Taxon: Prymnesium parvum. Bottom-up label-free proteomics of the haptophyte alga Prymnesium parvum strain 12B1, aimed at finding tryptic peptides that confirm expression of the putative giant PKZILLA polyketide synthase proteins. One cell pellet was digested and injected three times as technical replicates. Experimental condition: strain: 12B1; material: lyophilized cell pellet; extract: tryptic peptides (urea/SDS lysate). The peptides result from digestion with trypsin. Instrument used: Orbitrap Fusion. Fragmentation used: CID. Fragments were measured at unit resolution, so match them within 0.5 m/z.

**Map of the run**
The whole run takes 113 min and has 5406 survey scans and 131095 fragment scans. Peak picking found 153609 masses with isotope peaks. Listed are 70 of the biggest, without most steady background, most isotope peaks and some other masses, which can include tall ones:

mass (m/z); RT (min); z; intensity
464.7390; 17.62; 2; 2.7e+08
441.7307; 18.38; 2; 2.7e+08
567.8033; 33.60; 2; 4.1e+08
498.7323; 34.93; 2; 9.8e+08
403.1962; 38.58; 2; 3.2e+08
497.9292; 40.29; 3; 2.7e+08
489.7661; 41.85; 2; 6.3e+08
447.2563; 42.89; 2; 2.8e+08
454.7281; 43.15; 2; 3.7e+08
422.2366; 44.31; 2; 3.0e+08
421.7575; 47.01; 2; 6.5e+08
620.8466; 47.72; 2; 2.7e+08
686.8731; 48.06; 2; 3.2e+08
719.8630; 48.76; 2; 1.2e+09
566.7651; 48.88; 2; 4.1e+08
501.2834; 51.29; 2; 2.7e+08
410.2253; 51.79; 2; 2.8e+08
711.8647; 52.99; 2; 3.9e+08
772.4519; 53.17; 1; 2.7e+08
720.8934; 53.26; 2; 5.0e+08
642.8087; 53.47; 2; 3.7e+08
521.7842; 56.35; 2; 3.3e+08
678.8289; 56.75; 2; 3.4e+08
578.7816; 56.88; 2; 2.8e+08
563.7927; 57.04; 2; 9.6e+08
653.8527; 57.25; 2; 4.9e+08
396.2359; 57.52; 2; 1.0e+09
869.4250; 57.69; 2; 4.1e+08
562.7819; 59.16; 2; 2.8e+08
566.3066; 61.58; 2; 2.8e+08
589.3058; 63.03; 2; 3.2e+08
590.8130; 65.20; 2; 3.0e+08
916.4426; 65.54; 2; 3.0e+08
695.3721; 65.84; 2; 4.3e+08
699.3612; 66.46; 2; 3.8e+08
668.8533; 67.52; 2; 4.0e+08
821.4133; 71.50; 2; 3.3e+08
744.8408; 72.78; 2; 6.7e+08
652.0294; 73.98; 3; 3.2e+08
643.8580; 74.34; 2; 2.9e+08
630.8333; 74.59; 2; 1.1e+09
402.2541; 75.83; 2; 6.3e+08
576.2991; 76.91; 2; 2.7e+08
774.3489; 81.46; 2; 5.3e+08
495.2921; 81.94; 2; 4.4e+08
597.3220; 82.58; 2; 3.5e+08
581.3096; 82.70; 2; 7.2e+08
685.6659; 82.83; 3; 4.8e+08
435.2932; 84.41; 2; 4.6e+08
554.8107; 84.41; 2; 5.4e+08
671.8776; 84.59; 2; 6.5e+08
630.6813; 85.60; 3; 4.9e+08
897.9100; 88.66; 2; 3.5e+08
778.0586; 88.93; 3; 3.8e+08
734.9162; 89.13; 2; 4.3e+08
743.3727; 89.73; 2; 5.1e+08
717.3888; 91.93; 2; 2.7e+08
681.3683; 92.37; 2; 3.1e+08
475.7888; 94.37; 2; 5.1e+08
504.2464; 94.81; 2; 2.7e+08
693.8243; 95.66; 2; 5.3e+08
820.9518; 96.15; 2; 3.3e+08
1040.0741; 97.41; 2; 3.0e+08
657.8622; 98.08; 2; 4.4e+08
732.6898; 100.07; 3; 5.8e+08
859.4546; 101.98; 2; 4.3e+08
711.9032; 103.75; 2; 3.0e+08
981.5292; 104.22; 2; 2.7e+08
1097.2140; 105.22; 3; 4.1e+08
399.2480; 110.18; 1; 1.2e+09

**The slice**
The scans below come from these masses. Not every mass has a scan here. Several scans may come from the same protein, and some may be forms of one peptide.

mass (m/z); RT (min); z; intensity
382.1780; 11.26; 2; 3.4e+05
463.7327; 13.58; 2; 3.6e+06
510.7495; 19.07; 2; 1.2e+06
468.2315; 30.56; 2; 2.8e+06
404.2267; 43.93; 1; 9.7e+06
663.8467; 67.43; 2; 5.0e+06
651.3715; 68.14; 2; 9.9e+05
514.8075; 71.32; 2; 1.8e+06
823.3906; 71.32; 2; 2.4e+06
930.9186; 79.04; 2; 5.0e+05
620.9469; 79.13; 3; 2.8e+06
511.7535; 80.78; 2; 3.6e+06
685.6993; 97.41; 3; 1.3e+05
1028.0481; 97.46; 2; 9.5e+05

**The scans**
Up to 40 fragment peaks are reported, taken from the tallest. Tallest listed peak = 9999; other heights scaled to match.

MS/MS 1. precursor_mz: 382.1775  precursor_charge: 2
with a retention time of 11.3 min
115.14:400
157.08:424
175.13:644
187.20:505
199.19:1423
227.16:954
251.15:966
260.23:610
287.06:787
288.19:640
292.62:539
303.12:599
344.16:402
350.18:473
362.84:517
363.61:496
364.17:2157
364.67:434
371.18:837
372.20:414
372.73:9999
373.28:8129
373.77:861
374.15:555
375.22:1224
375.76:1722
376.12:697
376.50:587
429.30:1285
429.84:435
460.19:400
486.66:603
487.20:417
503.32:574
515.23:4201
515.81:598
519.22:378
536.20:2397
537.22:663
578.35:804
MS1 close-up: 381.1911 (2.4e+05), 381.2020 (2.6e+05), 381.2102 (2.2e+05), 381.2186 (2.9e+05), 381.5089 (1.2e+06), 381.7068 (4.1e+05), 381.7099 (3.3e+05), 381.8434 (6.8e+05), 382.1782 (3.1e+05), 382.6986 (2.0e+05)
Best hit: unassigned

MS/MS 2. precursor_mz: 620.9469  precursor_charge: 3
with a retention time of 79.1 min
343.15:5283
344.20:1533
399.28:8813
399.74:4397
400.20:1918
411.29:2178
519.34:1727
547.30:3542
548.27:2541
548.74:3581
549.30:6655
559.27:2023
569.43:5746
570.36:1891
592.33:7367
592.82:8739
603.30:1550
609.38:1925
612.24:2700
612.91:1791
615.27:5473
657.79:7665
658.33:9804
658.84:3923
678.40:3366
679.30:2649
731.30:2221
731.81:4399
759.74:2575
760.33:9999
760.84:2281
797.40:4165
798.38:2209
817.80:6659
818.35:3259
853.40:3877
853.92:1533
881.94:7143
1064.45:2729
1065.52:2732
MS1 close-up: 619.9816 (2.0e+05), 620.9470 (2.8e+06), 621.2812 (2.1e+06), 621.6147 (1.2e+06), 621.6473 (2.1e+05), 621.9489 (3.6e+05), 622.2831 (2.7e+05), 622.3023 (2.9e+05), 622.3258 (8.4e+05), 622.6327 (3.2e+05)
Best hit: VGADGFMSPSDPMSAVHR (prob. 99%)
Source protein: Peptidase M16C associated domain-containing protein (AB1Y20_010073, A0AB34K3E1)
What each peak is:
m/z 411.29: y3+
m/z 569.43: y5+
m/z 797.40: y7+
m/z 399.28: y7++
m/z 548.74: y10++
m/z 592.33: y11++
m/z 657.79: y12++
m/z 731.81: y13++
m/z 760.33: y14++
m/z 817.80: y15++
m/z 343.15: b4+
m/z 547.30: b6+
m/z 678.40: b7+
m/z 1064.45: b11+
m/z 615.27: precursor-H2O+++
m/z 570.36: y5+ 13C
m/z 798.38: y7+ 13C

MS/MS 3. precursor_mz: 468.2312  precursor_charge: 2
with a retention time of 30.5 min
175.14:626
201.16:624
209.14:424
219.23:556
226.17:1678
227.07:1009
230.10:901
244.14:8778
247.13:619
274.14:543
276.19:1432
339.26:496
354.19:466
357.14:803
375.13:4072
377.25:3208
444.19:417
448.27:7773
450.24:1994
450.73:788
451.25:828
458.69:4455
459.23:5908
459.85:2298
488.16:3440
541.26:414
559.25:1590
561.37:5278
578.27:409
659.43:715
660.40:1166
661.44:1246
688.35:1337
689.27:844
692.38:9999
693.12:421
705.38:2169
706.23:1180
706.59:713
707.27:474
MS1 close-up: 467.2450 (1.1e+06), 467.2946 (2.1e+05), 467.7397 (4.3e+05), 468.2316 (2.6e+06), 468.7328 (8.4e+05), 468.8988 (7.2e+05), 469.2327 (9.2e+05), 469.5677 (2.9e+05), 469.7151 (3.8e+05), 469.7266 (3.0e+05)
Best hit: DQMLATTR (prob. 99%)
Source protein: Peptidase M16C associated domain-containing protein (AB1Y20_010073, A0AB34K3E1)
What each peak is:
m/z 175.14: y1+
m/z 276.19: y2+
m/z 377.25: y3+
m/z 448.27: y4+
m/z 561.37: y5+
m/z 692.38: y6+
m/z 244.14: b2+
m/z 375.13: b3+
m/z 488.16: b4+
m/z 559.25: b5+
m/z 660.40: b6+
m/z 226.17: b2-H2O+
m/z 357.14: b3-H2O+
m/z 541.26: b5-H2O+
m/z 459.23: precursor-H2O++

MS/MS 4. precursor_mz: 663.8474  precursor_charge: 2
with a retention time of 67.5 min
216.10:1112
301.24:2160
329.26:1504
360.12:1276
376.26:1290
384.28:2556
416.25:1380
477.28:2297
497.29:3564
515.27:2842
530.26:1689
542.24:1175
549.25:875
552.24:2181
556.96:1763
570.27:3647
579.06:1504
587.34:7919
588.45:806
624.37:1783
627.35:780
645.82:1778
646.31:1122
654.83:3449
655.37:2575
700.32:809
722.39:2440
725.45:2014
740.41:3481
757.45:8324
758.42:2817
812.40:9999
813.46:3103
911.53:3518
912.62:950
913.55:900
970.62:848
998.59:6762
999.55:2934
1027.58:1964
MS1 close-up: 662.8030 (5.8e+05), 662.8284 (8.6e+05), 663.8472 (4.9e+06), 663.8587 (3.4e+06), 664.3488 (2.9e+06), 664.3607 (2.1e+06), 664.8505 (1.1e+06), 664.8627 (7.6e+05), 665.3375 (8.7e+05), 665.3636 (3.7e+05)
Best hit: TGGLSVSTFTTQK (prob. 99%)
Source protein: Peptidase M16C associated domain-containing protein (AB1Y20_010073, A0AB34K3E1)
What each peak is:
m/z 376.26: y3+
m/z 477.28: y4+
m/z 624.37: y5+
m/z 725.45: y6+
m/z 812.40: y7+
m/z 911.53: y8+
m/z 998.59: y9+
m/z 216.10: b3+
m/z 329.26: b4+
m/z 416.25: b5+
m/z 515.27: b6+
m/z 497.29: b6-H2O+
m/z 301.24: a4+
m/z 654.83: precursor-H2O++
m/z 813.46: y7+ 13C
m/z 912.62: y8+ 13C
m/z 999.55: y9+ 13C

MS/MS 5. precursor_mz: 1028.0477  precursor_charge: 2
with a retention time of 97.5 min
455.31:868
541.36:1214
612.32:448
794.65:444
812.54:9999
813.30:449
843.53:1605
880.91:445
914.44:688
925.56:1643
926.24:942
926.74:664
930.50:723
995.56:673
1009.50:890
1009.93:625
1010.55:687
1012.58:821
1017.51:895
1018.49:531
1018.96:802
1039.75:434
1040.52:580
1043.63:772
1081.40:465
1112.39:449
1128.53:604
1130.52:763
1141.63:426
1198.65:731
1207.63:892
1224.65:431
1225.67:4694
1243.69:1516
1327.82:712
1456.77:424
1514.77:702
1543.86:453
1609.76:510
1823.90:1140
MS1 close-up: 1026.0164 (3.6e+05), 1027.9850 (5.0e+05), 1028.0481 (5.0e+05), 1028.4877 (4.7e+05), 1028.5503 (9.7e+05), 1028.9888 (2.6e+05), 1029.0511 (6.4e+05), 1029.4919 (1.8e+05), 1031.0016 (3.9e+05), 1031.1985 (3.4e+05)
Best hit: VSLIVSEEGESLPSSPLVGR (prob. 99%)
Source protein: Major facilitator superfamily (MFS) profile domain-containing protein (AB1Y20_009037, A0AB34K3P3)
What each peak is:
m/z 541.36: y5+
m/z 812.54: y8+
m/z 925.56: y9+
m/z 1012.58: y10+
m/z 1141.63: y11+
m/z 1198.65: y12+
m/z 1327.82: y13+
m/z 1456.77: y14+
m/z 1543.86: y15+
m/z 914.44: b9+
m/z 1043.63: b10+
m/z 1130.52: b11+
m/z 1243.69: b12+
m/z 1514.77: b15+
m/z 1823.90: b18+
m/z 995.56: y10-NH3+
m/z 926.24: y18-H2O++
m/z 1225.67: b12-H2O+
m/z 1018.96: precursor-H2O++

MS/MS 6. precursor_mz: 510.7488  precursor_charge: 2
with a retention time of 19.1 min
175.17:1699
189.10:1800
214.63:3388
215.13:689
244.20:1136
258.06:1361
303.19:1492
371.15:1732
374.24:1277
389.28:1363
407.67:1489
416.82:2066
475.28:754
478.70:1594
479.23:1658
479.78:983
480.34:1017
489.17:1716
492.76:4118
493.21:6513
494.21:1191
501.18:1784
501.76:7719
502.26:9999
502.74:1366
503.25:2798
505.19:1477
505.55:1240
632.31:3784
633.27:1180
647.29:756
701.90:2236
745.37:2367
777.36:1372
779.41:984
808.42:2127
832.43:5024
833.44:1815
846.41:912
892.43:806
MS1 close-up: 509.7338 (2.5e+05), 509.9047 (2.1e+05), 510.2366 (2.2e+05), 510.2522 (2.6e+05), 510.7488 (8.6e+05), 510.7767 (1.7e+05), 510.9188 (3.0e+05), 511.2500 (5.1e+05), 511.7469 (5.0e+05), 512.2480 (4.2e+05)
Best hit: STSLEEAQR (prob. 99%)
Source protein: Major facilitator superfamily (MFS) profile domain-containing protein (AB1Y20_009037, A0AB34K3P3)
What each peak is:
m/z 175.17: y1+
m/z 303.19: y2+
m/z 374.24: y3+
m/z 503.25: y4+
m/z 632.31: y5+
m/z 745.37: y6+
m/z 832.43: y7+
m/z 416.82: y7++
m/z 189.10: b2+
m/z 389.28: b4+
m/z 647.29: b6+
m/z 846.41: b8+
m/z 258.06: b3-H2O+
m/z 371.15: b4-H2O+
m/z 501.76: precursor-H2O++
m/z 633.27: y5+ 13C
m/z 833.44: y7+ 13C

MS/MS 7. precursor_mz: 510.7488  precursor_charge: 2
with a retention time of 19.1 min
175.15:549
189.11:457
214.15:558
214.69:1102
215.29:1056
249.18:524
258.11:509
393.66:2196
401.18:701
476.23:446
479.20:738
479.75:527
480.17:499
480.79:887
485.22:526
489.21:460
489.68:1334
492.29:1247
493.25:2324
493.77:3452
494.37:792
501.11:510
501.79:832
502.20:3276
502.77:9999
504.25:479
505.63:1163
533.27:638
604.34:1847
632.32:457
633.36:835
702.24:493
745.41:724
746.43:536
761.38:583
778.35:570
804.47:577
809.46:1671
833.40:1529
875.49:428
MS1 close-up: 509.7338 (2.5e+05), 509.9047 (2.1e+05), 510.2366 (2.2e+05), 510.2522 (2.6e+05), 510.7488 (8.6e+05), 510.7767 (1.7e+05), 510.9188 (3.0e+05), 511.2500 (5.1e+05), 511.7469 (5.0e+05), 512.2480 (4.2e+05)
The same precursor as scan 6 and at about the same time. Recurring here: scan 6's b2+, y1+, y5+ and y6+.
Best hit: STSLEEAQR (prob. 99%)
Source protein: Major facilitator superfamily (MFS) profile domain-containing protein (AB1Y20_009037, A0AB34K3P3)
What each peak is:
m/z 175.15: y1+
m/z 632.32: y5+
m/z 745.41: y6+
m/z 189.11: b2+
m/z 485.22: y4-H2O+
m/z 258.11: b3-H2O+
m/z 502.20: precursor-H2O++

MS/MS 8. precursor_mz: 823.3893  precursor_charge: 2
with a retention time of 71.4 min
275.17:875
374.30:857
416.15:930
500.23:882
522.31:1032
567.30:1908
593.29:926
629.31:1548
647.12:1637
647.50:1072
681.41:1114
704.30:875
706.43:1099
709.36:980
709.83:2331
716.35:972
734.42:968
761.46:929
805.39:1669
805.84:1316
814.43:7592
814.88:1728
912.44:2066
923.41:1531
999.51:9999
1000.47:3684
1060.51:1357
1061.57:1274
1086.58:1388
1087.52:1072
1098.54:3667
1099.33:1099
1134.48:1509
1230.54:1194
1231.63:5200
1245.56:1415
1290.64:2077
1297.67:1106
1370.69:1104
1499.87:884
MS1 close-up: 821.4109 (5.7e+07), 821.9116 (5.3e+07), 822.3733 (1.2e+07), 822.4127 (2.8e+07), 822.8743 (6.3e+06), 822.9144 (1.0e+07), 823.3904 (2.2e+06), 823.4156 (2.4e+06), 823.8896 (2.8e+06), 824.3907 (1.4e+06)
Best hit: LESAFVSSGNSFASSR (prob. 90%)
Source protein: Peptidase M16C associated domain-containing protein (AB1Y20_010073, A0AB34K3E1)
What each peak is:
m/z 567.30: y5+
m/z 912.44: y9+
m/z 999.51: y10+
m/z 500.23: y10++
m/z 1098.54: y11+
m/z 1245.56: y12+
m/z 647.50: b6+
m/z 734.42: b7+
m/z 1297.67: b13+
m/z 629.31: b6-H2O+
m/z 716.35: b7-H2O+
m/z 706.43: a7+
m/z 814.43: precursor-H2O++
m/z 1000.47: y10+ 13C

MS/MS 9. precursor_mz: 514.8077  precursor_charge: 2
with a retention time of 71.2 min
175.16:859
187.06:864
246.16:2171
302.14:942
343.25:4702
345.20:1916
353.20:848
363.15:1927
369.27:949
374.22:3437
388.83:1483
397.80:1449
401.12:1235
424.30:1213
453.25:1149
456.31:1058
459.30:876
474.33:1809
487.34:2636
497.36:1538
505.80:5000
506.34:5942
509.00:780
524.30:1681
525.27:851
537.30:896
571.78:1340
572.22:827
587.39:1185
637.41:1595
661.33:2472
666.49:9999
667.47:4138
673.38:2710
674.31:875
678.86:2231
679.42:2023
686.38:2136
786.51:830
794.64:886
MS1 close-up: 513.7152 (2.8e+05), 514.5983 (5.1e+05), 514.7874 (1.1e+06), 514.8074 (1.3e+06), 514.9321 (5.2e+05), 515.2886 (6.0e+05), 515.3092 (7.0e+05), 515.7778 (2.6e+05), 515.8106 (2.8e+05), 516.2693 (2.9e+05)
Best hit: FSQPLLPVK (prob. 99%)
Source protein: Major facilitator superfamily (MFS) profile domain-containing protein (AB1Y20_009037, A0AB34K3P3)
What each peak is:
m/z 246.16: y2+
m/z 343.25: y3+
m/z 456.31: y4+
m/z 666.49: y6+
m/z 794.64: y7+
m/z 397.80: y7++
m/z 363.15: b3+
m/z 686.38: b6+
m/z 345.20: b3-H2O+
m/z 505.80: precursor-H2O++
m/z 667.47: y6+ 13C

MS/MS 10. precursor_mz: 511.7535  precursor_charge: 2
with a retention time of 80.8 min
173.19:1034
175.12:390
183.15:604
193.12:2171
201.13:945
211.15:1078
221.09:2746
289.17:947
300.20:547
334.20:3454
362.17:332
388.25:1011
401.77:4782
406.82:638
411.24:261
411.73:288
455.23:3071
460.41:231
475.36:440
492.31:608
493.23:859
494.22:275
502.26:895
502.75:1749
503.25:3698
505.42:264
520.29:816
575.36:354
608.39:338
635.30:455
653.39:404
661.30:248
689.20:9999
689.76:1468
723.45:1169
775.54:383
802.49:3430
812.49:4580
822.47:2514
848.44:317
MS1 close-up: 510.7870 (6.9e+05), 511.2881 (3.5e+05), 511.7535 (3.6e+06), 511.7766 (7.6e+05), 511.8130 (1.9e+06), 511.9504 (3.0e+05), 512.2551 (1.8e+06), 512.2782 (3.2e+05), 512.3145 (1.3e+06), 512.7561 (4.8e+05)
Best hit: GYLWDNVR (prob. 99%)
Source protein: Peptidase M16C associated domain-containing protein (AB1Y20_010073, A0AB34K3E1)
What each peak is:
m/z 175.12: y1+
m/z 388.25: y3+
m/z 503.25: y4+
m/z 689.20: y5+
m/z 802.49: y6+
m/z 401.77: y6++
m/z 221.09: b2+
m/z 334.20: b3+
m/z 520.29: b4+
m/z 635.30: b5+
m/z 848.44: b7+
m/z 502.26: b4-H2O+
m/z 193.12: a2+
m/z 492.31: a4+
m/z 502.75: precursor-H2O++

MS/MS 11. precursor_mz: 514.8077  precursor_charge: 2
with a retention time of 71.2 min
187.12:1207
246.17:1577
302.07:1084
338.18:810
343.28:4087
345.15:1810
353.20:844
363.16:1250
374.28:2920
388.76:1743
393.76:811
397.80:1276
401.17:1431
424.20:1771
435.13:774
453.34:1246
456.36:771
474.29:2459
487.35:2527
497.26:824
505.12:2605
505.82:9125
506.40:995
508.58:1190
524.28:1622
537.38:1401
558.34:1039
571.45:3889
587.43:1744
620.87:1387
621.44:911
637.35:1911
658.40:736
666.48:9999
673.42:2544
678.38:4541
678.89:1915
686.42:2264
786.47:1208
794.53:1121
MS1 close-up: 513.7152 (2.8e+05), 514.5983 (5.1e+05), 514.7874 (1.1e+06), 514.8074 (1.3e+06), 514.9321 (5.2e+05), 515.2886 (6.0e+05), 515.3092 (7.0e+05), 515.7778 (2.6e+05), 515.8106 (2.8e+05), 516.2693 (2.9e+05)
The same precursor as scan 9 and at about the same time. Shared peaks include scan 9's b3+, b6+, y2+, y3+, y4+, y6+, y7+ and y7++.
Best hit: FSQPLLPVK (prob. 99%)
Source protein: Major facilitator superfamily (MFS) profile domain-containing protein (AB1Y20_009037, A0AB34K3P3)
What each peak is:
m/z 246.17: y2+
m/z 343.28: y3+
m/z 456.36: y4+
m/z 666.48: y6+
m/z 794.53: y7+
m/z 397.80: y7++
m/z 363.16: b3+
m/z 686.42: b6+
m/z 345.15: b3-H2O+
m/z 658.40: a6+
m/z 505.82: precursor-H2O++

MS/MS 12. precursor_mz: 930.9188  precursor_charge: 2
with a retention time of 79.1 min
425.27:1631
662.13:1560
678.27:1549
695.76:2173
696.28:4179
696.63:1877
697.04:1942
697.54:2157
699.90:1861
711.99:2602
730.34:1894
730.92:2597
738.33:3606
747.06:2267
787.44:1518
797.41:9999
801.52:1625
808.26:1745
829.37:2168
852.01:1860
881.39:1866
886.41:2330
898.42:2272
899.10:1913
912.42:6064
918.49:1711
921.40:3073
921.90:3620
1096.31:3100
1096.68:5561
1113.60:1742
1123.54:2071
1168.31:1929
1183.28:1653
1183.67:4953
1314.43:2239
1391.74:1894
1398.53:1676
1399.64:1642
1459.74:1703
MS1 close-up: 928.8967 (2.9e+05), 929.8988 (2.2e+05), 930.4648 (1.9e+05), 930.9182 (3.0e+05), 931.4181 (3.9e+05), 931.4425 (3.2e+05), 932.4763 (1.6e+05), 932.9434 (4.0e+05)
Best hit: VGADGFMSPSDPMSAVHR (prob. 90%)
Source protein: Peptidase M16C associated domain-containing protein (AB1Y20_010073, A0AB34K3E1)
What each peak is:
m/z 797.41: y7+
m/z 912.42: y8+
m/z 1096.68: y10+
m/z 1183.67: y11+
m/z 1314.43: y12+
m/z 881.39: y17++
m/z 678.27: b7+
m/z 921.90: precursor-H2O++

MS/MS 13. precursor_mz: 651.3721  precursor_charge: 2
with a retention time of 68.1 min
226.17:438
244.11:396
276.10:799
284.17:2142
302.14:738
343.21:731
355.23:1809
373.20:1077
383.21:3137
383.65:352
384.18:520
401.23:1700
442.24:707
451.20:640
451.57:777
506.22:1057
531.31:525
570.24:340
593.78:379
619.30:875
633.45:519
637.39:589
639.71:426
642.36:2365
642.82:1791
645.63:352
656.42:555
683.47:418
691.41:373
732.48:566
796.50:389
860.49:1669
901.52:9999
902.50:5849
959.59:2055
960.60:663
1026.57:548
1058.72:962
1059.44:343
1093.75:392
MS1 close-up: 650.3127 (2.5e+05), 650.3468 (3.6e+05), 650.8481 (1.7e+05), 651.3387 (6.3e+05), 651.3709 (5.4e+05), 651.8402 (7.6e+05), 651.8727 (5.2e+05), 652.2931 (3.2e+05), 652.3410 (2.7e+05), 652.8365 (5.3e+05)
Best hit: DKVVQLLTETR (prob. 99%)
Source protein: Peptidase M16C associated domain-containing protein (AB1Y20_010073, A0AB34K3E1)
What each peak is:
m/z 276.10: y2+
m/z 506.22: y4+
m/z 619.30: y5+
m/z 732.48: y6+
m/z 860.49: y7+
m/z 959.59: y8+
m/z 1058.72: y9+
m/z 593.78: y10++
m/z 244.11: b2+
m/z 343.21: b3+
m/z 442.24: b4+
m/z 570.24: b5+
m/z 683.47: b6+
m/z 796.50: b7+
m/z 1026.57: b9+
m/z 226.17: b2-H2O+
m/z 642.36: precursor-H2O++
m/z 960.60: y8+ 13C

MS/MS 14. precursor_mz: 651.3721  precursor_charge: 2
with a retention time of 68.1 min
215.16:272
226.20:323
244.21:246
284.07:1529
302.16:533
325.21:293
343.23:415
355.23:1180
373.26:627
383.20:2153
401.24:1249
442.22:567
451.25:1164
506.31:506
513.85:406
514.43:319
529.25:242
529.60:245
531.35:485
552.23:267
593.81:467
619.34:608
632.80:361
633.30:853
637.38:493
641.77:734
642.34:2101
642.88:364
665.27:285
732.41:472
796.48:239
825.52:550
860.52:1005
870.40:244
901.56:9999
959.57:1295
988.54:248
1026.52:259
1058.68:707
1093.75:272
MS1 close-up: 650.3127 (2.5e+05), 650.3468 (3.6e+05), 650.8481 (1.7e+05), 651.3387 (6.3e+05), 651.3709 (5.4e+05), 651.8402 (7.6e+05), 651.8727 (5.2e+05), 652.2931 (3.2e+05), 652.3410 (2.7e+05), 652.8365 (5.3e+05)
Same precursor as scan 13 and at about the same time. Shared peaks include scan 13's b9+, y4+, y5+, y6+, y7+, y8+, y9+ and y10++.
Best hit: DKVVQLLTETR (prob. 99%)
Source protein: Peptidase M16C associated domain-containing protein (AB1Y20_010073, A0AB34K3E1)
What each peak is:
m/z 506.31: y4+
m/z 619.34: y5+
m/z 732.41: y6+
m/z 860.52: y7+
m/z 959.57: y8+
m/z 1058.68: y9+
m/z 593.81: y10++
m/z 244.21: b2+
m/z 343.23: b3+
m/z 442.22: b4+
m/z 796.48: b7+
m/z 1026.52: b9+
m/z 226.20: b2-H2O+
m/z 325.21: b3-H2O+
m/z 642.34: precursor-H2O++

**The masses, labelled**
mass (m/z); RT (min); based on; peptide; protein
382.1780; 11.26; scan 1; no label; -
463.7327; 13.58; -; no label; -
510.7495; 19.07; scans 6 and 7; STSLEEAQR; Major facilitator superfamily (MFS) profile domain-containing protein (A0AB34K3P3)
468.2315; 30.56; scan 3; DQMLATTR; Peptidase M16C associated domain-containing protein (A0AB34K3E1)
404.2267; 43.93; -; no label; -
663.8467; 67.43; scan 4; TGGLSVSTFTTQK; Peptidase M16C associated domain-containing protein (A0AB34K3E1)
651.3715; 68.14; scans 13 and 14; DKVVQLLTETR; Peptidase M16C associated domain-containing protein (A0AB34K3E1)
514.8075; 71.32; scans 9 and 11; FSQPLLPVK; Major facilitator superfamily (MFS) profile domain-containing protein (A0AB34K3P3)
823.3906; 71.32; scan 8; LESAFVSSGNSFASSR; Peptidase M16C associated domain-containing protein (A0AB34K3E1)
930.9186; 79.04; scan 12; VGADGFMSPSDPMSAVHR; Peptidase M16C associated domain-containing protein (A0AB34K3E1)
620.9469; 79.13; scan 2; VGADGFMSPSDPMSAVHR; Peptidase M16C associated domain-containing protein (A0AB34K3E1)
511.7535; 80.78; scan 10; GYLWDNVR; Peptidase M16C associated domain-containing protein (A0AB34K3E1)
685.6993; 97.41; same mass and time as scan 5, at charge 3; VSLIVSEEGESLPSSPLVGR; Major facilitator superfamily (MFS) profile domain-containing protein (A0AB34K3P3)
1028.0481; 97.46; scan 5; VSLIVSEEGESLPSSPLVGR; Major facilitator superfamily (MFS) profile domain-containing protein (A0AB34K3P3)

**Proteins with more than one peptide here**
- Scans 2, 3, 4, 8, 10, 12, 13 and 14: 6 peptides of Peptidase M16C associated domain-containing protein (AB1Y20_010073, A0AB34K3E1). These scans cover residues 666-696, 728-738, 741-756, 900-907 and 1002-1009 of its 1050 residues.
- Scans 5, 6, 7, 9 and 11: 3 peptides of Major facilitator superfamily (MFS) profile domain-containing protein (AB1Y20_009037, A0AB34K3P3). These scans cover residues 222-230, 266-285 and 343-351 of its 561 residues.